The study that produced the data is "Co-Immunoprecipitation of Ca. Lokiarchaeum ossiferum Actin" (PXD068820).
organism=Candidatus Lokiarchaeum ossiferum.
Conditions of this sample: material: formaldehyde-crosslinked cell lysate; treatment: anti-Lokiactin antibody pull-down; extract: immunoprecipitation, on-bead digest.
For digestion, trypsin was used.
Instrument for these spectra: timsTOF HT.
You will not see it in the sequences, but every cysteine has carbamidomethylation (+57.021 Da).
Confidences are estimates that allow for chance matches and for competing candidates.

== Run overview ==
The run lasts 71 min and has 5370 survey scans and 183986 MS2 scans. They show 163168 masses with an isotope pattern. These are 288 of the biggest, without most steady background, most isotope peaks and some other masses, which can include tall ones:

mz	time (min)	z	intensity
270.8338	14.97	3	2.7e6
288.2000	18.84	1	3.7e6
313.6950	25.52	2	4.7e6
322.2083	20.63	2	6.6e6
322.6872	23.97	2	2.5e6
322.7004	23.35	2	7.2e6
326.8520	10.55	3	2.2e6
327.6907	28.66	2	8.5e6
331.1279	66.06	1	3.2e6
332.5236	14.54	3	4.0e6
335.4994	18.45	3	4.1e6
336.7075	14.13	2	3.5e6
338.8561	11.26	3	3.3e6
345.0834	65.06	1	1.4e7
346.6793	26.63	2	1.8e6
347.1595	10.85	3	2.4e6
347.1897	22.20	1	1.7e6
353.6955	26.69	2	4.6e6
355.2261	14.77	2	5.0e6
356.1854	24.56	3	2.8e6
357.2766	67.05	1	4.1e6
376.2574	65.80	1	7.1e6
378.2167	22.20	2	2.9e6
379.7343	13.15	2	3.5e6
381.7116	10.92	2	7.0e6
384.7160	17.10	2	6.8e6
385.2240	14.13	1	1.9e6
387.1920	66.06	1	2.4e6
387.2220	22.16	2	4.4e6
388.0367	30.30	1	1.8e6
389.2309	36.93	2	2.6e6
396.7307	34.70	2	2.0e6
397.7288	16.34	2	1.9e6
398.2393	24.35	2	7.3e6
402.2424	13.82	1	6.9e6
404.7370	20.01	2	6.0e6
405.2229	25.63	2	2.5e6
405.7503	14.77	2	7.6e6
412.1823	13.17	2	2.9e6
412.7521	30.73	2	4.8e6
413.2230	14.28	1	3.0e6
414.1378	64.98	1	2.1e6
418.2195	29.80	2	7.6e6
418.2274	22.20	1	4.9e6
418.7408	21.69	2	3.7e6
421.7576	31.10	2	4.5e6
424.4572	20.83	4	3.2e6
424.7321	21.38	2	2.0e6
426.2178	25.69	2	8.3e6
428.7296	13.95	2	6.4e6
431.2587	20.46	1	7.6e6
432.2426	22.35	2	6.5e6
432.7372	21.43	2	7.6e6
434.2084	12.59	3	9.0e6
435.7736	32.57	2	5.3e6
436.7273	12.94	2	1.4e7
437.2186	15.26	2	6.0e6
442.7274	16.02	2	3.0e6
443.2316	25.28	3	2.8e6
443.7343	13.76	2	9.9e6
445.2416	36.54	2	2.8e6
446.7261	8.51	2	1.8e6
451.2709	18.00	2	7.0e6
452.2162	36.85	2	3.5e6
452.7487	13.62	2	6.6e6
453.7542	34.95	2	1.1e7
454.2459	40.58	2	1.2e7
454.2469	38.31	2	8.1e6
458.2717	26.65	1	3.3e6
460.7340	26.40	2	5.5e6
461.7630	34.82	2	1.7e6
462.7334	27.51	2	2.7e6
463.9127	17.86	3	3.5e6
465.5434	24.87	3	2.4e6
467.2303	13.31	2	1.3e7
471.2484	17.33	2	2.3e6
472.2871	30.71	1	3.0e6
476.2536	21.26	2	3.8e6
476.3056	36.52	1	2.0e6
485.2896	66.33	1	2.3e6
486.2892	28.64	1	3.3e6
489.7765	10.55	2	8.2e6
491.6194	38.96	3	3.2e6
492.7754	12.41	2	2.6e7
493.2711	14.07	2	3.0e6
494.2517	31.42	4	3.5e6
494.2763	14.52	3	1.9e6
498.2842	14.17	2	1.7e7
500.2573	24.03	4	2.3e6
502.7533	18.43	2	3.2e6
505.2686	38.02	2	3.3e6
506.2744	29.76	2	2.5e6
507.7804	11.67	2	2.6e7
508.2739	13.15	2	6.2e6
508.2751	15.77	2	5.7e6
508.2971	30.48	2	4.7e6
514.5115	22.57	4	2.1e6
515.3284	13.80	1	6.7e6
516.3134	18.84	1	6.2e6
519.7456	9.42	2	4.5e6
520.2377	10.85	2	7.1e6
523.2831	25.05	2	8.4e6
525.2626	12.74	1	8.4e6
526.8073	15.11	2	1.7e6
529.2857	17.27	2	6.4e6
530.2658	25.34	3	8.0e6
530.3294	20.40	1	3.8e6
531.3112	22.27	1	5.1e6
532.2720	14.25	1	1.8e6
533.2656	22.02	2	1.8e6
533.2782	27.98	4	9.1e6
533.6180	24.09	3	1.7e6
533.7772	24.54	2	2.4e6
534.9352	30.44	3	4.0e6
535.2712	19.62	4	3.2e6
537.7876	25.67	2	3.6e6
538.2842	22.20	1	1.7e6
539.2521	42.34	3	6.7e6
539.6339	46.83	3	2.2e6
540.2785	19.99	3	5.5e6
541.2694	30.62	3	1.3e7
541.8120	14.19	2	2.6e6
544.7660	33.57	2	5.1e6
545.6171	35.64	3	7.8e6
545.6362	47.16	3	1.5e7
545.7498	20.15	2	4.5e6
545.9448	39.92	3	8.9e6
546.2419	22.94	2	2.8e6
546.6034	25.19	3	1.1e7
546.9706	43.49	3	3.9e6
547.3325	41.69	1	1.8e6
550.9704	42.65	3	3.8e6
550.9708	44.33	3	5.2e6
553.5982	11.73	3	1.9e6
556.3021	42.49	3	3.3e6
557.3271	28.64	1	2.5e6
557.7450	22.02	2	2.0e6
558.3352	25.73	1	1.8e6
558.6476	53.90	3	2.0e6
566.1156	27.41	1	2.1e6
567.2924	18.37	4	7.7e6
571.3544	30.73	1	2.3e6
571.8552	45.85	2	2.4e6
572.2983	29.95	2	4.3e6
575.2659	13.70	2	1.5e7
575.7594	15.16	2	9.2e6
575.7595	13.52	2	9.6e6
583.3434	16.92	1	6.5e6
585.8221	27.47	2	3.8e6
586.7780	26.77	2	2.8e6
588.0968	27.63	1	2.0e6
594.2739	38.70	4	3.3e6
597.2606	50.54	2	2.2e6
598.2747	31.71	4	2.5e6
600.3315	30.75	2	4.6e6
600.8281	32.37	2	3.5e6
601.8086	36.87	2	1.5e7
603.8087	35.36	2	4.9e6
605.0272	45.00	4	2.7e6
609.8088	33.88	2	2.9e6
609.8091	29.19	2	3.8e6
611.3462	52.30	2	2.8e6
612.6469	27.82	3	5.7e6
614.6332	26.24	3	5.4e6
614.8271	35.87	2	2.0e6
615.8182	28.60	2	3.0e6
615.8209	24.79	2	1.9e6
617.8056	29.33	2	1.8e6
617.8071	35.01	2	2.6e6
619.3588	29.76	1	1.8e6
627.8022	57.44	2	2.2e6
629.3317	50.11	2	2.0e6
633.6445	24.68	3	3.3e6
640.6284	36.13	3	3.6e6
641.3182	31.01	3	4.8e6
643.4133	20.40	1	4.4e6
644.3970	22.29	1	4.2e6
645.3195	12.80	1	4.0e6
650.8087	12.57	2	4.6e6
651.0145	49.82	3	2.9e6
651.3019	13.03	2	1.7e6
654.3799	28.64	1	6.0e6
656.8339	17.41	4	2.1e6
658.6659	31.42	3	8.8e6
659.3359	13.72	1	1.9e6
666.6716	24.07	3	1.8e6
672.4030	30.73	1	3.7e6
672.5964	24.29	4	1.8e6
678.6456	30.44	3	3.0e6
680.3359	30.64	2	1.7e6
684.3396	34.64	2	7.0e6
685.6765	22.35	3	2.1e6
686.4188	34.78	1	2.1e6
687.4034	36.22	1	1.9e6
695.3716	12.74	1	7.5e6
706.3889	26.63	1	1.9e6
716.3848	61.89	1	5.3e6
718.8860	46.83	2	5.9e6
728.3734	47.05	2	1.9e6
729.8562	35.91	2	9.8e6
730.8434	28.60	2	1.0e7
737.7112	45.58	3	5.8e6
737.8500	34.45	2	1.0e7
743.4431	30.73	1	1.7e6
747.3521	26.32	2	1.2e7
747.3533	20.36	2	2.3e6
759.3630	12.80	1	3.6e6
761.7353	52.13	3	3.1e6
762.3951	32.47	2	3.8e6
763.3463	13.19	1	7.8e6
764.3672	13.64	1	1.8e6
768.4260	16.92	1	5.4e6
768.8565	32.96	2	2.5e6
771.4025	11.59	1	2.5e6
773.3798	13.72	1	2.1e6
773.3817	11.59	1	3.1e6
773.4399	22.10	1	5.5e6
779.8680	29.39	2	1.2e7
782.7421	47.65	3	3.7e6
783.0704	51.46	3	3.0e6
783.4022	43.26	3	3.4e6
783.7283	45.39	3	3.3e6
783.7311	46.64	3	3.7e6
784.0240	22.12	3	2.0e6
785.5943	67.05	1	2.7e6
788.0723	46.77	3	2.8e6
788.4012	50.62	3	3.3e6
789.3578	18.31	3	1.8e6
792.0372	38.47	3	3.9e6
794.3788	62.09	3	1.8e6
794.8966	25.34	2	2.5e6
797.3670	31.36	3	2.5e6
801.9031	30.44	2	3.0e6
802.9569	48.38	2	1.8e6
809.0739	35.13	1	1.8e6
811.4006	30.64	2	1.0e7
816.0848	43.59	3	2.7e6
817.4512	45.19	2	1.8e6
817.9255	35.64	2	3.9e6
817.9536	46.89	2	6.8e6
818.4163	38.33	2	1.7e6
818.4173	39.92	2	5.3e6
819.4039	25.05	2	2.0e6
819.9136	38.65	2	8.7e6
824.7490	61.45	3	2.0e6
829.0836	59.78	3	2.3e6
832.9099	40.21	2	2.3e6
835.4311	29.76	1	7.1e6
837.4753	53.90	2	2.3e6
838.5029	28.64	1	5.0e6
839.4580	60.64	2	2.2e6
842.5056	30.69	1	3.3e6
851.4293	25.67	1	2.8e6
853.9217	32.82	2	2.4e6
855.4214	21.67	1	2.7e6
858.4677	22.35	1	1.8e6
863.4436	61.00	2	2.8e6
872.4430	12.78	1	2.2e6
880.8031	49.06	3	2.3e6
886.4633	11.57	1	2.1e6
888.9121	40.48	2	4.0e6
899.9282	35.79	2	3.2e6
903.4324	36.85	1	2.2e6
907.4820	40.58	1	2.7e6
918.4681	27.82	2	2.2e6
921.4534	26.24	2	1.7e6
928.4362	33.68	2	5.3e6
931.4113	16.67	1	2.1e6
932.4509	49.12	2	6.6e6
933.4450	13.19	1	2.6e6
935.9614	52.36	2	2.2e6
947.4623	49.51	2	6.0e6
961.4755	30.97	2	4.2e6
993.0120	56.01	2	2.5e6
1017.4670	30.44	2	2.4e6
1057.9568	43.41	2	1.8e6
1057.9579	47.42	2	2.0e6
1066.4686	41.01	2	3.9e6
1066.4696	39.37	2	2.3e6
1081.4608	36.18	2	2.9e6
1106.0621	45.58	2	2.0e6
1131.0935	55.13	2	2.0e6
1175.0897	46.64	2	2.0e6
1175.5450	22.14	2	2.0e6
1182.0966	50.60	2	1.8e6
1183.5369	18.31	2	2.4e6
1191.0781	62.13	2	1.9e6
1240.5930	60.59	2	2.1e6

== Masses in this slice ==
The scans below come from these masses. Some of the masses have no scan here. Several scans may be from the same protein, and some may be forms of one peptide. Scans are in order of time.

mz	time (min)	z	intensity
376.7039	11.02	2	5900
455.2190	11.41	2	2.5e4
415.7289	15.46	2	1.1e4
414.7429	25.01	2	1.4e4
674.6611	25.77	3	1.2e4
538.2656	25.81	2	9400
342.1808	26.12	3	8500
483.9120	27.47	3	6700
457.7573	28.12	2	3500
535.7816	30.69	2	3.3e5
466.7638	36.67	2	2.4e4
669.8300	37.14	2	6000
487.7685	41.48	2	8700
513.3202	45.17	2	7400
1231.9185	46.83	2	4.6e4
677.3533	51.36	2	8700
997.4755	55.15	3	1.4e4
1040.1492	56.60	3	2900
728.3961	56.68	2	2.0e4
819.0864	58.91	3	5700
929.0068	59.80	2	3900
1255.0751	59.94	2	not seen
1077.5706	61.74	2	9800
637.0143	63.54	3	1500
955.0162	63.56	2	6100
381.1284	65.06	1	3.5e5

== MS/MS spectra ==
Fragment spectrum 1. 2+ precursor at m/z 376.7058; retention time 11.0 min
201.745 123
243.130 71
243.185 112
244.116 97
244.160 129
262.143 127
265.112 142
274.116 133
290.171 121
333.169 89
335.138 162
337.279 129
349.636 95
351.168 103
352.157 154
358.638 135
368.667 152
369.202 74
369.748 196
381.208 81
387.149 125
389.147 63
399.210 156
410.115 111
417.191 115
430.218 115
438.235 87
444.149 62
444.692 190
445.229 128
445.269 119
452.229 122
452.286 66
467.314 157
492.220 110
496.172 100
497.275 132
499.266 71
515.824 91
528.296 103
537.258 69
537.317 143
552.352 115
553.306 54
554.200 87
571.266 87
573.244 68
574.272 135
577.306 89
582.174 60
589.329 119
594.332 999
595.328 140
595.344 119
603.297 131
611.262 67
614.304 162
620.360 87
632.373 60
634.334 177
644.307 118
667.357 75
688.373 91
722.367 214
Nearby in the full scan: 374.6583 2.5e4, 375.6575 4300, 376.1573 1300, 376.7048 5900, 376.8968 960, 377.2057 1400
Possible identities:
#1 GTGSFKR (prob. 35%)
Assignments: [(537.317, "y4"), (577.306, "y5-17"), (594.332, "y5")]

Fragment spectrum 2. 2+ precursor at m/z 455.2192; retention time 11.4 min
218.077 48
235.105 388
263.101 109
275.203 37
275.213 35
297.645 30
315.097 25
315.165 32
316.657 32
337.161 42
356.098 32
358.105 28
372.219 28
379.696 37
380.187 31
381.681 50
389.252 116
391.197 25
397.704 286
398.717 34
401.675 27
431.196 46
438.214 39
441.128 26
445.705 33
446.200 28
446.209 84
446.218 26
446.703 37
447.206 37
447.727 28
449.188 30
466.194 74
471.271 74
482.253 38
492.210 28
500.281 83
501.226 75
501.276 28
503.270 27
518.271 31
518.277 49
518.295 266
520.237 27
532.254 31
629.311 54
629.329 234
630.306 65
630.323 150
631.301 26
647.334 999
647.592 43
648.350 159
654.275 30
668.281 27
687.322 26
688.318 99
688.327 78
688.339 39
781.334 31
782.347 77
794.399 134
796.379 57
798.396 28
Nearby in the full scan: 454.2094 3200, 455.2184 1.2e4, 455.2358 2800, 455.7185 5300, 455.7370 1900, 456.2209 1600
Possible identities:
#1 DFEENKK (prob. 99%)
Assignments: [(235.105, "a2"), (263.101, "b2"), (275.213, "y2"), (315.165, "y5-18(2+)"), (372.219, "y3-17"), (389.252, "y3"), (397.704, "y6(2+)"), (446.218, "parent-18(2+)"), (446.703, "parent-17(2+)"), (447.206, "parent-17(2+) isotope"), (500.281, "y4-18"), (501.226, "internal-EENK"), (501.276, "y4-17"), (518.295, "y4"), (629.329, "y5-18"), (630.306, "y5-17"), (647.334, "y5"), (794.399, "y6")]

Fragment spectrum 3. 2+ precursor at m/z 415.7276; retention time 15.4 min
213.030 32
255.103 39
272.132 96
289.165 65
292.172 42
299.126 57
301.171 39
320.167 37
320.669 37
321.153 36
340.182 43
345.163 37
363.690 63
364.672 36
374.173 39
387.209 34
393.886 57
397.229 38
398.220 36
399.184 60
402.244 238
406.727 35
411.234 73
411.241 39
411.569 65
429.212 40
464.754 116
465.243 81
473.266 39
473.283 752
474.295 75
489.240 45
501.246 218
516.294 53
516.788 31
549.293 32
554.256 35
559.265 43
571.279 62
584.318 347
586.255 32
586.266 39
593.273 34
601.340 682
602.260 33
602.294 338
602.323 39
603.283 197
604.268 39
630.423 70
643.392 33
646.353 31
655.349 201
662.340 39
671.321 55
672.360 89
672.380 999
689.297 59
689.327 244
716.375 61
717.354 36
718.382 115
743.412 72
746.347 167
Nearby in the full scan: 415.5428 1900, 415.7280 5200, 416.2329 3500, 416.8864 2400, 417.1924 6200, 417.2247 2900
Possible identities:
#1 SAAQALNR (prob. 99%)
Assignments: [(272.132, "y2-17"), (289.165, "y2"), (301.171, "y5(2+)"), (402.244, "y3"), (406.727, "parent-18(2+)"), (429.212, "b5"), (473.283, "y4"), (584.318, "y5-17"), (601.340, "y5"), (655.349, "y6-17"), (672.380, "y6"), (743.412, "y7")]

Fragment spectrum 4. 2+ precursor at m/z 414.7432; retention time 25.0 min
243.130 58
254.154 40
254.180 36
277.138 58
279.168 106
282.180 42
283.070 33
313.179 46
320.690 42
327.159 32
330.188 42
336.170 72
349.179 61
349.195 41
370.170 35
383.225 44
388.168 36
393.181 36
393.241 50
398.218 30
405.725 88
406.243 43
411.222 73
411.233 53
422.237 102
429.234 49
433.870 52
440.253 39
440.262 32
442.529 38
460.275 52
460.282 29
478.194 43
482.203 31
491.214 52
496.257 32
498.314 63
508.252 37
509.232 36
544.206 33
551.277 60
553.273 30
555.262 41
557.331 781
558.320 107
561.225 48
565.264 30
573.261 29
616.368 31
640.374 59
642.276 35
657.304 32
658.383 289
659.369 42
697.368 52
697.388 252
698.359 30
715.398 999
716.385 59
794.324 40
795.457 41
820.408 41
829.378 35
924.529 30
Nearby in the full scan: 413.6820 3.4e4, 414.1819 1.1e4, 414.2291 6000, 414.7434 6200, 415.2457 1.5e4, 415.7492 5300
Possible identities:
#1 IGTPAIEK (prob. 99%)
Assignments: [(254.154, "b3-18"), (279.168, "y5(2+)"), (282.180, "internal-PAI"), (320.690, "y6-18(2+)"), (349.195, "y7-18(2+)"), (411.222, "internal-PAIE"), (422.237, "b5-18"), (440.253, "b5"), (460.275, "y4"), (557.331, "y5"), (640.374, "y6-18"), (658.383, "y6"), (697.388, "y7-18"), (715.398, "y7")]

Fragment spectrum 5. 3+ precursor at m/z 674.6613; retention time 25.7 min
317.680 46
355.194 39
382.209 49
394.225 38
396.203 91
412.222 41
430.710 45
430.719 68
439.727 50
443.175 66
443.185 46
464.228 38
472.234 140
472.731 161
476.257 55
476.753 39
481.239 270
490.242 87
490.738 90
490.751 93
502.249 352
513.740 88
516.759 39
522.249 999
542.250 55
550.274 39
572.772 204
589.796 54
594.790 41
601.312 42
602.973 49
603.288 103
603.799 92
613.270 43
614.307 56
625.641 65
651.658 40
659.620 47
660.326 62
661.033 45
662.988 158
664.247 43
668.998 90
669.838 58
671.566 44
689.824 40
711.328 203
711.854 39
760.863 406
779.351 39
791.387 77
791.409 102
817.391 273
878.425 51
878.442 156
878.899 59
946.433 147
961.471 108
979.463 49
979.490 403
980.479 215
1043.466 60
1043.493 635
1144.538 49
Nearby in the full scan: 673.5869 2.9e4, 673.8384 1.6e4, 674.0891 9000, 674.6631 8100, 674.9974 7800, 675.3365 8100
Possible identities:
#1 HKPEGLESTPESEVPKEE (prob. 90%)
Assignments: [(355.194, "internal-KPE"), (396.203, "b7(2+)"), (430.719, "b8-18(2+)"), (439.727, "b8(2+)"), (443.175, "internal-PESE"), (481.239, "b9-18(2+)"), (490.242, "b9(2+)"), (502.249, "y4"), (513.740, "y9-17(2+)"), (522.249, "y9(2+)"), (572.772, "y10(2+)"), (594.790, "b11-17(2+)"), (601.312, "y5"), (603.288, "b11(2+)"), (668.998, "parent-17(3+)"), (711.328, "b13(2+)"), (760.863, "b14(2+)"), (791.409, "b7"), (817.391, "y7"), (878.442, "b8"), (878.899, "y16(2+)"), (946.433, "y8"), (961.471, "b9-18"), (979.490, "b9"), (1043.493, "y9"), (1144.538, "y10")]

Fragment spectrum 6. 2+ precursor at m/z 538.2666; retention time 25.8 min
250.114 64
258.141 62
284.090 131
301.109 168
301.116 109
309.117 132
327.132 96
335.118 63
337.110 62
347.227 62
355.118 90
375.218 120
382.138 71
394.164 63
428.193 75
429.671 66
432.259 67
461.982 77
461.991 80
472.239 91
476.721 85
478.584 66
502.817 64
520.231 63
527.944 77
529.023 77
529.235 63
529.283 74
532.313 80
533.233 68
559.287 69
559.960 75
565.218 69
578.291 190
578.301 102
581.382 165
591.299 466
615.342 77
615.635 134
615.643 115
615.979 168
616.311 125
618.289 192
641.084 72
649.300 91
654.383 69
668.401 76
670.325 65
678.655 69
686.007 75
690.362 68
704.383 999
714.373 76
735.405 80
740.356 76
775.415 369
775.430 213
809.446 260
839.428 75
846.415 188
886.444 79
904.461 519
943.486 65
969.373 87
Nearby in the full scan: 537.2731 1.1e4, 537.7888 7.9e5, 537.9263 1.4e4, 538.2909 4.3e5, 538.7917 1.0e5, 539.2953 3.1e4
Possible identities:
#1 GNEALDEVTK (prob. 99%)
Assignments: [(284.090, "b3-17"), (301.116, "b3"), (347.227, "y3"), (355.118, "b4-17"), (591.299, "y5"), (704.383, "y6"), (775.415, "y7"), (886.444, "y8-18"), (904.461, "y8")]

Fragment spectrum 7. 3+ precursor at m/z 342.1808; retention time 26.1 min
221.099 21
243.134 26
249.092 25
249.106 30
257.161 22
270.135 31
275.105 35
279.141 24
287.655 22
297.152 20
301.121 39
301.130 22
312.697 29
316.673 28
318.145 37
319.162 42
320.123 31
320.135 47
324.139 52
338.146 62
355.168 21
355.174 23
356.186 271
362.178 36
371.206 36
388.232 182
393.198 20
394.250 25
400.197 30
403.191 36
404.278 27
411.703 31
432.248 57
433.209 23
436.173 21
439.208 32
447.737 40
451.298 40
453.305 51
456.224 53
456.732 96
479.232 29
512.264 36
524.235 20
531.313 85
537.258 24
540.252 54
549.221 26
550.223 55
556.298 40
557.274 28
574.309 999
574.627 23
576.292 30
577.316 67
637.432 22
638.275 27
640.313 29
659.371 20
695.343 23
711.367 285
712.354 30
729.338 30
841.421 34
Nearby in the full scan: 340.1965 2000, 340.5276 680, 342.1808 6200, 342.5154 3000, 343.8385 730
Possible identities:
#1 LAEHWNVR (prob. 98%)
Assignments: [(257.161, "y2-17"), (279.141, "y4-17(2+)"), (287.655, "y4(2+)"), (301.130, "internal-WN"), (319.162, "b5(2+)"), (320.135, "internal-AEH-18"), (338.146, "internal-AEH"), (356.186, "y5(2+)"), (371.206, "y3-17"), (388.232, "y3"), (400.197, "internal-WNV"), (411.703, "y6-18(2+)"), (456.224, "y7(2+)"), (537.258, "internal-HWNV"), (556.298, "y4-18"), (557.274, "y4-17"), (574.309, "y4"), (711.367, "y5")]

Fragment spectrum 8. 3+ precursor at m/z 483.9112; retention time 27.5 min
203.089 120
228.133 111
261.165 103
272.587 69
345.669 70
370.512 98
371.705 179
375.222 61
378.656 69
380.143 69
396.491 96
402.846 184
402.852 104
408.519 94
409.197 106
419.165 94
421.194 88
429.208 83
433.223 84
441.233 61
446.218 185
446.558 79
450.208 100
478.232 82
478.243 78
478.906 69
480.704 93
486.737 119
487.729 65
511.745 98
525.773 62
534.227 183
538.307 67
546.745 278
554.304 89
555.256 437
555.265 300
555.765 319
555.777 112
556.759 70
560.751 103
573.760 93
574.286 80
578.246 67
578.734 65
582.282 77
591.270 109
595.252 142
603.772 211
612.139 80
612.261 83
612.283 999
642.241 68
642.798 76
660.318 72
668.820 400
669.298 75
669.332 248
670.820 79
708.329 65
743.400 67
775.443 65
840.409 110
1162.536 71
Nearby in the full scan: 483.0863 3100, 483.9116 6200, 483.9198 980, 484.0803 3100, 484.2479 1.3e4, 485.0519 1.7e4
Possible identities:
#1 LLNHDDYTFRR (prob. 99%)
Assignments: [(345.669, "b6-18(2+)"), (370.512, "y8(3+)"), (371.705, "y5(2+)"), (380.143, "internal-DYT"), (446.218, "y10(3+)"), (478.232, "parent-17(3+)"), (486.737, "y7(2+)"), (546.745, "y8-17(2+)"), (555.256, "y8(2+)"), (603.772, "y9-17(2+)"), (612.283, "y9(2+)"), (660.318, "y10-17(2+)"), (668.820, "y10(2+)"), (708.329, "b6"), (840.409, "y6-17")]

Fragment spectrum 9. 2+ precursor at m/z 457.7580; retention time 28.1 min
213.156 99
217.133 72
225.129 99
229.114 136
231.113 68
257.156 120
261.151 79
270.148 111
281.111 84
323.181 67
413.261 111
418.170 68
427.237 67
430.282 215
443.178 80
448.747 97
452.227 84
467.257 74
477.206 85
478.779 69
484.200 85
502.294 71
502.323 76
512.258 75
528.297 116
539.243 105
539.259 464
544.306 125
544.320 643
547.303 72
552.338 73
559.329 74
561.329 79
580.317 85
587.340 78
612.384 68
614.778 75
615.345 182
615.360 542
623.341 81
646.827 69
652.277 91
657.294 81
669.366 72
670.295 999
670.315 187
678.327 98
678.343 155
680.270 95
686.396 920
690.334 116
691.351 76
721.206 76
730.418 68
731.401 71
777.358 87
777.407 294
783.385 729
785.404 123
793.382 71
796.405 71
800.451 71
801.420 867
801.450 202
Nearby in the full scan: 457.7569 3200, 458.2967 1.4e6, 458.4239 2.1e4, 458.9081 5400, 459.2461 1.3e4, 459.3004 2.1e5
Possible identities:
#1 LDAANALAR (prob. 99%)
Assignments: [(229.114, "b2"), (430.282, "y4"), (448.747, "parent-18(2+)"), (539.243, "b6-17"), (544.320, "y5"), (615.360, "y6"), (669.366, "b7"), (686.396, "y7"), (801.420, "y8")]

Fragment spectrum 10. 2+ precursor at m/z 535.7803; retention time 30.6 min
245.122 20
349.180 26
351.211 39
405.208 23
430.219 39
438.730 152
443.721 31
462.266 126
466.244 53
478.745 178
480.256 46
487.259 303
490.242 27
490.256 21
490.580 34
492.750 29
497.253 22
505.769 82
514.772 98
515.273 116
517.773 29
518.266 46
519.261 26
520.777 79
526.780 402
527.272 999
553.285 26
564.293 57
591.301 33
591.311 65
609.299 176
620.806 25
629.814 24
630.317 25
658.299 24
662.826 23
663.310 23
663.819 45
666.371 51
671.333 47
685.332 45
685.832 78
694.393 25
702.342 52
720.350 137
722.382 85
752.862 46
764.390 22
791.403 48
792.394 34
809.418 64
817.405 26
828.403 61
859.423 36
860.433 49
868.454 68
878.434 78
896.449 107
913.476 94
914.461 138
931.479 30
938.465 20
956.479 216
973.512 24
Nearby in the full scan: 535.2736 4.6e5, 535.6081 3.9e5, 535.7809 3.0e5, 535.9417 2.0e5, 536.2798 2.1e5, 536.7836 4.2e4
Possible identities:
#1 PPREELSSR (prob. 99%)
Assignments: [(245.122, "y2-17"), (349.180, "y3"), (351.211, "b3"), (405.208, "b7(2+)"), (430.219, "y7-17(2+)"), (438.730, "y7(2+)"), (462.266, "y4"), (478.745, "y8-17(2+)"), (480.256, "b4"), (487.259, "y8(2+)"), (526.780, "parent-18(2+)"), (527.272, "parent-17(2+)"), (591.311, "y5"), (609.299, "b5"), (702.342, "y6-18"), (720.350, "y6"), (722.382, "b6"), (791.403, "b7-18"), (792.394, "b7-17"), (809.418, "b7"), (859.423, "y7-17"), (868.454, "a8"), (878.434, "b8-18"), (896.449, "b8"), (956.479, "y8-17"), (973.512, "y8")]

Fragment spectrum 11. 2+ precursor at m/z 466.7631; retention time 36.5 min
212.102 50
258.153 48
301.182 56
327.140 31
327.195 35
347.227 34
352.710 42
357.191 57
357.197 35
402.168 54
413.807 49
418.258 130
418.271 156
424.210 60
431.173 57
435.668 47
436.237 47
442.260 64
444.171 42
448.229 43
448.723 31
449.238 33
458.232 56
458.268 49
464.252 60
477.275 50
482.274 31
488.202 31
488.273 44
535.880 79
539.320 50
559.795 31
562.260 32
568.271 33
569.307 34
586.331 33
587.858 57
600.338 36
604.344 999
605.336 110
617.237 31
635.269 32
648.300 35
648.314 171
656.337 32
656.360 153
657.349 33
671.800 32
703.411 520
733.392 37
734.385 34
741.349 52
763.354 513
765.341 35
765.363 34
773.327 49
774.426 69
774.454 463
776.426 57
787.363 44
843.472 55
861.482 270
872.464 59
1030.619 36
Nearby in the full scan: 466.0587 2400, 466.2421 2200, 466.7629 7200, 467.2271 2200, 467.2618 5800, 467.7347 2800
Possible identities:
#1 ASAVWALSK (prob. 99%)
Assignments: [(212.102, "b3-18"), (347.227, "y3"), (357.191, "internal-AVW"), (418.271, "y4"), (586.331, "y5-18"), (604.344, "y5"), (703.411, "y6"), (774.454, "y7"), (843.472, "y8-18"), (861.482, "y8")]

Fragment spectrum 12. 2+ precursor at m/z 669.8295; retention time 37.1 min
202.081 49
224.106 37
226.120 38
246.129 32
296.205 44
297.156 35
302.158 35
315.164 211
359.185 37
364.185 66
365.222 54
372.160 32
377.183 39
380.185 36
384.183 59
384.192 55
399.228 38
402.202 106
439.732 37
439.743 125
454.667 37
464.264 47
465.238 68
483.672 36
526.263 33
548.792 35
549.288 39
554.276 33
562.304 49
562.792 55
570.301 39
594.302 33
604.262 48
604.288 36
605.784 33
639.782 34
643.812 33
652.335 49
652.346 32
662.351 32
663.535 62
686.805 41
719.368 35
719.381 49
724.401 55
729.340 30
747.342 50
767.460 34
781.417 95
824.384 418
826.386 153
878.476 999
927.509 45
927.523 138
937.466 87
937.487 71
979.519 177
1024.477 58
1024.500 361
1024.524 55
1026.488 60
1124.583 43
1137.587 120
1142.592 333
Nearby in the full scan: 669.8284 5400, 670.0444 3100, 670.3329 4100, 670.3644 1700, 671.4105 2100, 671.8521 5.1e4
Possible identities:
#1 NSISIGDSSSIMK (prob. 99%)
Assignments: [(202.081, "b2"), (297.156, "b3-18"), (315.164, "b3"), (384.183, "y7(2+)"), (384.192, "b4-18"), (402.202, "b4"), (604.288, "y12-17(2+)"), (652.335, "y6"), (824.384, "y8"), (937.466, "y9"), (1024.500, "y10"), (1137.587, "y11")]

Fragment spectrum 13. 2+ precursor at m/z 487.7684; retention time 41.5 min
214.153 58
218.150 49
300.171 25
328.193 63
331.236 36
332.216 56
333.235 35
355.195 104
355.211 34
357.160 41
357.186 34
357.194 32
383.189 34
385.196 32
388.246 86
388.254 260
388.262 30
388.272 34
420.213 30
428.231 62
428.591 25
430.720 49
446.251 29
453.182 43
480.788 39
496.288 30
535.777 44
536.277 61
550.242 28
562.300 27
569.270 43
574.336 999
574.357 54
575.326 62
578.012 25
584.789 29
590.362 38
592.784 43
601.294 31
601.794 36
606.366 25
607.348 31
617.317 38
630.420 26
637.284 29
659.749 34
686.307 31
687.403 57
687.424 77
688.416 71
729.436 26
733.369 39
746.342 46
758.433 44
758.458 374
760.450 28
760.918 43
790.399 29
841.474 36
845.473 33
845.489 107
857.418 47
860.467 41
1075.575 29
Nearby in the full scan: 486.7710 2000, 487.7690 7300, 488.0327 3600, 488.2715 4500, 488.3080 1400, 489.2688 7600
Possible identities:
#1 ESAIWGLAK (prob. 99%)
Assignments: [(218.150, "y2"), (300.171, "internal-IW"), (331.236, "y3"), (357.194, "internal-IWG"), (383.189, "b4-18"), (388.254, "y4"), (428.231, "internal-AIWG"), (569.270, "b5-18"), (574.336, "y5"), (687.424, "y6"), (758.458, "y7"), (845.489, "y8")]

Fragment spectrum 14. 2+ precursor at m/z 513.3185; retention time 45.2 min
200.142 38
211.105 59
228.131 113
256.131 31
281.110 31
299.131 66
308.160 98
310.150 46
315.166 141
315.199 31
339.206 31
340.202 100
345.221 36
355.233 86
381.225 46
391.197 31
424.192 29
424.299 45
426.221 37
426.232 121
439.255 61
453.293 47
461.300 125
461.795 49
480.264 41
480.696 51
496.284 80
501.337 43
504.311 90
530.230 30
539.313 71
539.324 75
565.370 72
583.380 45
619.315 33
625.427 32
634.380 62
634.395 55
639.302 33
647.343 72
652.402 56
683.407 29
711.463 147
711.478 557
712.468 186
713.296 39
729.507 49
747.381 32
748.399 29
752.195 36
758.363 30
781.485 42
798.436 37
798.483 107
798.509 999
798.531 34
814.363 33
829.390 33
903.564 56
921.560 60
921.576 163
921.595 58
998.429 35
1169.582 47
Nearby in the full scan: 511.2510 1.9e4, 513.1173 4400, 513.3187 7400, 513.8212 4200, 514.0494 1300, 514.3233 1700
Possible identities:
#1 NLSPIQIIK (prob. 90%)
Assignments: [(200.142, "a2"), (211.105, "b2-17"), (228.131, "b2"), (315.166, "b3"), (355.233, "internal-IQI"), (426.232, "internal-SPIQ"), (501.337, "y4"), (504.311, "parent-18(2+)"), (565.370, "internal-PIQII"), (711.478, "y6"), (781.485, "y7-17"), (798.509, "y7")]

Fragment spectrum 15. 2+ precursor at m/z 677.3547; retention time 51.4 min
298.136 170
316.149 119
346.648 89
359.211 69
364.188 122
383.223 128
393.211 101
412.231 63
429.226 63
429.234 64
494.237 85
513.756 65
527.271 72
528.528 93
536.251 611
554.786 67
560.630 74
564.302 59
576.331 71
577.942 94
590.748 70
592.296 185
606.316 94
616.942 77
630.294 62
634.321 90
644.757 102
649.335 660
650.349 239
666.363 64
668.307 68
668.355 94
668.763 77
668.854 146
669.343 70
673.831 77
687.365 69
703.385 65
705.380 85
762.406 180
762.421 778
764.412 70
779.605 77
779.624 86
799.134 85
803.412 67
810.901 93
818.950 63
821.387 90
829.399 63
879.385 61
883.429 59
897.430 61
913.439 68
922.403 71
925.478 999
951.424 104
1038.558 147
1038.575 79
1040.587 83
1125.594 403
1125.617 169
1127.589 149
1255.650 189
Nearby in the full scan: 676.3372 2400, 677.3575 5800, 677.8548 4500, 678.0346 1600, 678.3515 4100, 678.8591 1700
Possible identities:
#1 VESLYILTMER (prob. 99%)
Assignments: [(298.136, "b3-18"), (316.149, "b3"), (364.188, "internal-SLY"), (429.234, "b4"), (536.251, "y4"), (554.786, "y9-17(2+)"), (564.302, "a5"), (592.296, "b5"), (649.335, "y5"), (668.355, "parent-18(2+)"), (668.854, "parent-18(2+) isotope"), (687.365, "b6-18"), (705.380, "b6"), (762.421, "y6"), (925.478, "y7"), (1038.558, "y8"), (1125.594, "y9")]

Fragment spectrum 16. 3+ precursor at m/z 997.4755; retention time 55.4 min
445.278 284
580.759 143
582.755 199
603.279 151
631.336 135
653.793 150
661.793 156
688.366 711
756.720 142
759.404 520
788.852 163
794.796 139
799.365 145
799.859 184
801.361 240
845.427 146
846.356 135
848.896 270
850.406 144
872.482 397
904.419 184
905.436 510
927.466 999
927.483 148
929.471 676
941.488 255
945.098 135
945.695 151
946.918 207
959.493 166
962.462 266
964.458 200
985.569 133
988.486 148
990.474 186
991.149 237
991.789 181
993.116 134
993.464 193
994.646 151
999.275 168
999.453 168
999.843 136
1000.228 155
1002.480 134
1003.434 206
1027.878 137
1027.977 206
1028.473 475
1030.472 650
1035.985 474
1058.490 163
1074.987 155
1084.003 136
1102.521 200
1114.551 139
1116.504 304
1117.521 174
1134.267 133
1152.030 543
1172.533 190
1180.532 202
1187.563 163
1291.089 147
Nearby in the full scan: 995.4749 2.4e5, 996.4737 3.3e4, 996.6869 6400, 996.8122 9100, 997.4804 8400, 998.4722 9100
Possible identities:
#1 IGEDAREGESETDSVDISDLIAGGENAIK (prob. 60%)
Assignments: [(445.278, "y4"), (631.336, "y6"), (688.366, "y7"), (759.404, "y8"), (872.482, "y9"), (985.569, "y10"), (991.789, "parent-17(3+)"), (1003.434, "b19(2+)"), (1116.504, "b21(2+)"), (1152.030, "b22(2+)"), (1180.532, "b23(2+)")]

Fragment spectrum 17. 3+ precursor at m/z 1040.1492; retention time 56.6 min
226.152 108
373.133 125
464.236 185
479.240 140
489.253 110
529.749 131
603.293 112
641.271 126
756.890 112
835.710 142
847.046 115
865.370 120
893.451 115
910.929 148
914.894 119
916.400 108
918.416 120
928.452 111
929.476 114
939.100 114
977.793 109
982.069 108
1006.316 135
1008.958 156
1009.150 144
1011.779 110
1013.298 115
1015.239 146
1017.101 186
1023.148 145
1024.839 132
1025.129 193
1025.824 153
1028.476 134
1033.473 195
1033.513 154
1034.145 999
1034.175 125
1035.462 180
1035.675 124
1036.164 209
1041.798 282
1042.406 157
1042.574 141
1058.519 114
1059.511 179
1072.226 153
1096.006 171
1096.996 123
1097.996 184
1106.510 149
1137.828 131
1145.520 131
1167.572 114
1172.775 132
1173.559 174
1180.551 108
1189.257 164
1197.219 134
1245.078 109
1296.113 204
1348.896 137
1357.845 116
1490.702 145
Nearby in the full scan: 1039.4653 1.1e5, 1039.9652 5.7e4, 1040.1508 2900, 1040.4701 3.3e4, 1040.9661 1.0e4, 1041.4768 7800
Possible identities:
#1 QDEGVTEMIVERGDNEFYIDQFNIEK (prob. 60%)
Assignments: [(373.133, "b3"), (893.451, "y7"), (1008.958, "y16(2+)"), (1034.145, "parent-18(3+)"), (1058.519, "y17(2+)"), (1106.510, "y18-17(2+)"), (1180.551, "y19(2+)"), (1245.078, "y20(2+)")]

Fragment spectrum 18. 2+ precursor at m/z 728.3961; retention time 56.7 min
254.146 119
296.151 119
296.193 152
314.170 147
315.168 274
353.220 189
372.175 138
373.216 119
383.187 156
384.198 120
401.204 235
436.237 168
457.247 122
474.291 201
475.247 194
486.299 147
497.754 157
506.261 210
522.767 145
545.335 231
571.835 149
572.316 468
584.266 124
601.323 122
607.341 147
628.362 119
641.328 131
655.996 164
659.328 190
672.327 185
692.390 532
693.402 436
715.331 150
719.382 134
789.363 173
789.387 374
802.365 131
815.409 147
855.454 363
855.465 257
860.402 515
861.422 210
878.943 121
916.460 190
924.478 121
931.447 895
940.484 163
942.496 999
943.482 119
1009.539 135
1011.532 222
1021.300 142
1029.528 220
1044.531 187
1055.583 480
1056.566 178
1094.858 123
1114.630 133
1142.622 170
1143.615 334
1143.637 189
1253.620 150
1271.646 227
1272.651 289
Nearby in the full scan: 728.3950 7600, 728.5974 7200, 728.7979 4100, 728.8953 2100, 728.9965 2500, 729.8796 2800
Possible identities:
#1 IAESLSYFADVIK (prob. 99%)
Assignments: [(314.170, "b3"), (383.187, "b4-18"), (401.204, "b4"), (474.291, "y4"), (545.335, "y5"), (601.323, "b6"), (692.390, "y6"), (719.382, "parent-18(2+)"), (855.465, "y7"), (924.478, "y8-18"), (942.496, "y8"), (1055.583, "y9"), (1142.622, "y10"), (1253.620, "y11-18"), (1271.646, "y11"), (1272.651, "y11 isotope")]

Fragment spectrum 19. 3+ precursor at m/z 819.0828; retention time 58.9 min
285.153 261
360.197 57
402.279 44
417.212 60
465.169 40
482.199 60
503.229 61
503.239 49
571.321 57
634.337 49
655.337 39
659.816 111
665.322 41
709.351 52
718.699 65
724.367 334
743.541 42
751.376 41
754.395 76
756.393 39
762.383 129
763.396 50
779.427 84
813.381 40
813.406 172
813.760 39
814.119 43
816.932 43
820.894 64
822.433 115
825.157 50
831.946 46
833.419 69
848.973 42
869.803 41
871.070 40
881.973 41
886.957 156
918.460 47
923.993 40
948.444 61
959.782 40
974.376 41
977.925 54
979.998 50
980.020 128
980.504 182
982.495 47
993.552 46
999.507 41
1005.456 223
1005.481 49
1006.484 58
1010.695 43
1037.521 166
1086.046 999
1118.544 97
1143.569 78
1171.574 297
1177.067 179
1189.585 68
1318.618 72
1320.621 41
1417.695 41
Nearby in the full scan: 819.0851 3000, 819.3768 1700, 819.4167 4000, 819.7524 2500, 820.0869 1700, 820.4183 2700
Possible identities:
#1 IGNPDSVEILVEALGDDNSDVRK (prob. 99%)
Assignments: [(285.153, "b3"), (402.279, "y3"), (417.212, "y7(2+)"), (503.229, "y9(2+)"), (659.816, "y12(2+)"), (665.322, "b7-18"), (709.351, "y13(2+)"), (724.367, "y20(3+)"), (762.383, "y21(3+)"), (813.406, "parent-17(3+)"), (822.433, "y15(2+)"), (833.419, "y7"), (886.957, "y16(2+)"), (948.444, "y8"), (979.998, "y18(2+)"), (1005.456, "y9"), (1037.521, "y19(2+)"), (1086.046, "y20(2+)"), (1118.544, "y10"), (1171.574, "y22(2+)"), (1189.585, "y11"), (1318.618, "y12"), (1417.695, "y13")]

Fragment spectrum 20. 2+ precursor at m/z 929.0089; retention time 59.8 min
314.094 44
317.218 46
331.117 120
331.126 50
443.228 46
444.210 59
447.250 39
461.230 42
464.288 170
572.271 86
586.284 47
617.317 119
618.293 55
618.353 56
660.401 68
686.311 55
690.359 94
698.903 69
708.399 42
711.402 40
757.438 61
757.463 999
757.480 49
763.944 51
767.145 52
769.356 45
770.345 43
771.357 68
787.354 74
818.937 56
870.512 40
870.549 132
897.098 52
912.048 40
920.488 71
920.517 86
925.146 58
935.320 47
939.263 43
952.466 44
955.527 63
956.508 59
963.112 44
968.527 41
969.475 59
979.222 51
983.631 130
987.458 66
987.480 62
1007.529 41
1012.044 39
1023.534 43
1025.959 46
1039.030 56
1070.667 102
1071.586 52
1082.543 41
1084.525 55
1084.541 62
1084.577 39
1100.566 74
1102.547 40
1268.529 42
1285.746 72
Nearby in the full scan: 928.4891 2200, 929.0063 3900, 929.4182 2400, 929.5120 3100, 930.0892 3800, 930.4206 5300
Possible identities:
#1 SNELQNTSIIPPVFLGK (prob. 99%)
Assignments: [(314.094, "b3-17"), (317.218, "y3"), (331.126, "b3"), (444.210, "b4"), (464.288, "y4"), (572.271, "b5"), (660.401, "y6"), (686.311, "b6"), (698.903, "y13-17(2+)"), (757.463, "y7"), (763.944, "y14(2+)"), (769.356, "b7-18"), (770.345, "b7-17"), (787.354, "b7"), (870.549, "y8"), (920.488, "parent-17(2+)"), (969.475, "b9-18"), (983.631, "y9"), (987.480, "b9"), (1070.667, "y10"), (1082.543, "b10-18"), (1100.566, "b10"), (1285.746, "y12")]

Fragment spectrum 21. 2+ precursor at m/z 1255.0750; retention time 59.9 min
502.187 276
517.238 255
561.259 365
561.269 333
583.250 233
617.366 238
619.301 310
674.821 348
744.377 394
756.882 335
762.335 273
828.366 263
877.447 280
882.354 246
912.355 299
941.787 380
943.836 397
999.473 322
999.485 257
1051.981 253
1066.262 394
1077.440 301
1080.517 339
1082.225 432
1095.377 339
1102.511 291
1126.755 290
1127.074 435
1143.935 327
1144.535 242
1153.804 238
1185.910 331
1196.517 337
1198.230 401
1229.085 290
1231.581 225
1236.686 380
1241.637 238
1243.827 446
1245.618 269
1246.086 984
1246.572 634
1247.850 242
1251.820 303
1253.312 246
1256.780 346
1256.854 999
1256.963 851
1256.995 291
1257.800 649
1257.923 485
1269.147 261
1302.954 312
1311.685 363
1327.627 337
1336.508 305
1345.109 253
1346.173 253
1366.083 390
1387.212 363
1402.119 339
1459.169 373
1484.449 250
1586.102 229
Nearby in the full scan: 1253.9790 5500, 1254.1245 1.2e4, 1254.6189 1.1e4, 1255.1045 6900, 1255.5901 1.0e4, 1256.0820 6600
Possible identities: not identified

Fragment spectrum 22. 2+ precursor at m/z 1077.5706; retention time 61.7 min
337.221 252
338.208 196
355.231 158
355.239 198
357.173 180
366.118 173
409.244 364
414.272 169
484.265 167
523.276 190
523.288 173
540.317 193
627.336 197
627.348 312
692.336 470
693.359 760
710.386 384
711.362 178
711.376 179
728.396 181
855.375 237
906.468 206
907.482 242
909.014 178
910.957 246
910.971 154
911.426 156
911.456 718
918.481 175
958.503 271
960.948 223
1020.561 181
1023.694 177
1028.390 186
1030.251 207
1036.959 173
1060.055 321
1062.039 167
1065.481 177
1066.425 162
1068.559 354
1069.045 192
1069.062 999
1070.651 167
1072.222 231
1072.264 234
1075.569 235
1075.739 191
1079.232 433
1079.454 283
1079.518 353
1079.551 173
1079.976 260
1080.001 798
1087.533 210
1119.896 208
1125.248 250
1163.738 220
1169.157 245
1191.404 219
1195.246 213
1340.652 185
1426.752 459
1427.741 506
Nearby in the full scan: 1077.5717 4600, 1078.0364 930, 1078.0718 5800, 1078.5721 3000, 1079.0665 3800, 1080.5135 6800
Possible identities:
#1 QILANSTPYFLTLSDTLEK (prob. 90%)
Assignments: [(337.221, "b3-18"), (338.208, "b3-17"), (355.231, "b3"), (409.244, "b4-17"), (523.288, "b5-17"), (540.317, "b5"), (627.348, "b6"), (692.336, "y6"), (710.386, "b7-18"), (711.362, "b7-17"), (728.396, "b7"), (906.468, "y8"), (1068.559, "parent-18(2+)"), (1069.062, "parent-17(2+)"), (1426.752, "y12")]

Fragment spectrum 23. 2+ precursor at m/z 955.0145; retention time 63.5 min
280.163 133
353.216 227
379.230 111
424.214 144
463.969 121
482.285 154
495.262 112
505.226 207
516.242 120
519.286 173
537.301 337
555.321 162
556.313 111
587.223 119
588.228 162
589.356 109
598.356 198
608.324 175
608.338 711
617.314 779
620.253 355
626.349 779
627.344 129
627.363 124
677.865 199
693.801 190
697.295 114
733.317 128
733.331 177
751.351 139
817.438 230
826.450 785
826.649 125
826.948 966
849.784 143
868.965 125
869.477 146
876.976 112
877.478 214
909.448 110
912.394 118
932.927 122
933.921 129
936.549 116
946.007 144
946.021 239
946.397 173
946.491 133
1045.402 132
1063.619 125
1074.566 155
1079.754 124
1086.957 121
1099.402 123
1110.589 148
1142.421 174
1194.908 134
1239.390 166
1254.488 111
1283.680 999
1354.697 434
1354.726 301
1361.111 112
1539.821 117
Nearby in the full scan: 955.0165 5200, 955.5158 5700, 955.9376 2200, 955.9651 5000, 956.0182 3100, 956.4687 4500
Possible identities:
#1 VGTPSIAPLVQLIDNDEK (prob. 90%)
Assignments: [(505.226, "y4"), (537.301, "b6-18"), (555.321, "b6"), (598.356, "a7"), (608.338, "b7-18"), (620.253, "y5"), (626.349, "b7"), (677.865, "y12(2+)"), (733.331, "y6"), (817.438, "y15-18(2+)"), (826.450, "y15(2+)"), (826.948, "y15(2+) isotope"), (876.976, "y16(2+)"), (877.478, "y16(2+) isotope"), (946.007, "parent-18(2+)"), (1063.619, "b11"), (1283.680, "y11"), (1354.726, "y12")]

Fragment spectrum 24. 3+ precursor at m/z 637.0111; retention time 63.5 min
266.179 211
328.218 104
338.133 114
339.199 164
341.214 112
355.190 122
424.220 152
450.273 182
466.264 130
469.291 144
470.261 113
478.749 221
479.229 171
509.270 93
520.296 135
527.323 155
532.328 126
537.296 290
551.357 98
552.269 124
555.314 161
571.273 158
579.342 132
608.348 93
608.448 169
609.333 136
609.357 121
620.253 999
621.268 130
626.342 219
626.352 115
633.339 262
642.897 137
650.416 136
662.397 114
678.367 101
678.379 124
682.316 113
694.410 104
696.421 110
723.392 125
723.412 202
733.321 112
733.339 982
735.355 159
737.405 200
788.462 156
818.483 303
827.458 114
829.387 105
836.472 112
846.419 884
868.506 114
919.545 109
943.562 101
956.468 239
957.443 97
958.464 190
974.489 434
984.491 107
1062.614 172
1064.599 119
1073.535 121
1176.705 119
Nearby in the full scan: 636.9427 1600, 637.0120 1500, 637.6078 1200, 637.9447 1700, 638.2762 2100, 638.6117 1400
The same neutral mass as scan 23, in a different charge state and at about the same time. Recurring here: that scan's b6, b7, y5 and y6.
Possible identities:
#1 VGTPSIAPLVQLIDNDEK (prob. 90%)
Assignments: [(424.220, "b5-18"), (466.264, "internal-PSIAP"), (470.261, "internal-QLID"), (479.229, "y8-17(2+)"), (527.323, "a6"), (537.296, "b6-18"), (551.357, "internal-PLVQL"), (555.314, "b6"), (608.348, "b7-18"), (620.253, "y5"), (626.352, "b7"), (633.339, "y11-18(2+)"), (723.412, "b8"), (733.339, "y6"), (818.483, "b9-18"), (829.387, "y7-17"), (836.472, "b9"), (846.419, "y7"), (956.468, "y8-18"), (957.443, "y8-17"), (974.489, "y8"), (1073.535, "y9"), (1176.705, "b12")]

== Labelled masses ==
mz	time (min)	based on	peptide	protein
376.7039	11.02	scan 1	GTGSFKR (only a guess)	GTP-binding protein (A0ABY6HXW9), if the peptide is right
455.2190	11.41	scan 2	DFEENKK	rps17e
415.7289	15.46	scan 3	SAAQALNR	HEAT repeat domain-containing protein (A0ABY6HRA4)
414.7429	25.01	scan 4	IGTPAIEK	HEAT repeat domain-containing protein (A0ABY6HRA4)
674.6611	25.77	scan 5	HKPEGLESTPESEVPKEE	HEAT repeat domain-containing protein (A0ABY6HRA4)
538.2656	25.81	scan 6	GNEALDEVTK	HEAT repeat domain-containing protein (A0ABY6HRA4)
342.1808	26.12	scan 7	LAEHWNVR	HEAT repeat domain-containing protein (A0ABY6HRA4)
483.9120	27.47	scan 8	LLNHDDYTFRR	HEAT repeat domain-containing protein (A0ABY6HRA4)
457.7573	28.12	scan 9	LDAANALAR	HEAT repeat domain-containing protein (A0ABY6HRA4)
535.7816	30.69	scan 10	PPREELSSR	-
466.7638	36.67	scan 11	ASAVWALSK	HEAT repeat domain-containing protein (A0ABY6HRA4)
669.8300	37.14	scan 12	NSISIGDSSSIMK	Bifunctional protein GlmU (A0ABY6I0T9)
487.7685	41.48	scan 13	ESAIWGLAK	HEAT repeat domain-containing protein (A0ABY6HRA4)
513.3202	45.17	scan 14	NLSPIQIIK	PPM-type phosphatase domain-containing protein (A0ABY6HT39)
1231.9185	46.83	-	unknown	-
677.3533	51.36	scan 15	VESLYILTMER	PPM-type phosphatase domain-containing protein (A0ABY6HT39)
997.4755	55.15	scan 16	IGEDAREGESETDSVDISDLIAGGENAIK (uncertain)	HEAT repeat domain-containing protein (A0ABY6HRA4), if the peptide is right
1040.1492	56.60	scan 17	QDEGVTEMIVERGDNEFYIDQFNIEK (uncertain)	GTP-binding protein (A0ABY6HXW9), if the peptide is right
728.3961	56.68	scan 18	IAESLSYFADVIK	GTP-binding protein (A0ABY6HXW9)
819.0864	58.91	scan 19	IGNPDSVEILVEALGDDNSDVRK	HEAT repeat domain-containing protein (A0ABY6HRA4)
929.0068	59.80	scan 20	SNELQNTSIIPPVFLGK	Bifunctional protein GlmU (A0ABY6I0T9)
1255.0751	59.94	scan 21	unknown	-
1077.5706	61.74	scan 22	QILANSTPYFLTLSDTLEK	GTP-binding protein (A0ABY6HXW9)
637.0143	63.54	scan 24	VGTPSIAPLVQLIDNDEK	HEAT repeat domain-containing protein (A0ABY6HRA4)
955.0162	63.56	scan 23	VGTPSIAPLVQLIDNDEK	HEAT repeat domain-containing protein (A0ABY6HRA4)
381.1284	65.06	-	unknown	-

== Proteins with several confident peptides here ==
- Scans 3, 4, 5, 6, 7, 8, 9, 11, 13, 19, 23 and 24: 11 peptides of HEAT repeat domain-containing protein (NEF87_001299, A0ABY6HRA4). These scans cover residues 27-35, 37-57, 66-96, 148-174, 178-202 and 242-259 of its 259 residues. Scan 16 may belong here too.
- Scans 12 and 20: 2 peptides of Bifunctional protein GlmU (NEF87_004599, A0ABY6I0T9). These scans cover residues 274-290 and 349-361 of its 364 residues.
- Scans 14 and 15: 2 peptides of PPM-type phosphatase domain-containing protein (NEF87_002803, A0ABY6HT39). These scans cover residues 161-171 and 190-198 of its 209 residues.
- Scans 18 and 22: 2 peptides of GTP-binding protein (NEF87_004658, A0ABY6HXW9). These scans cover residues 120-132 and 251-269 of its 329 residues. Scans 1 and 17 may belong here too.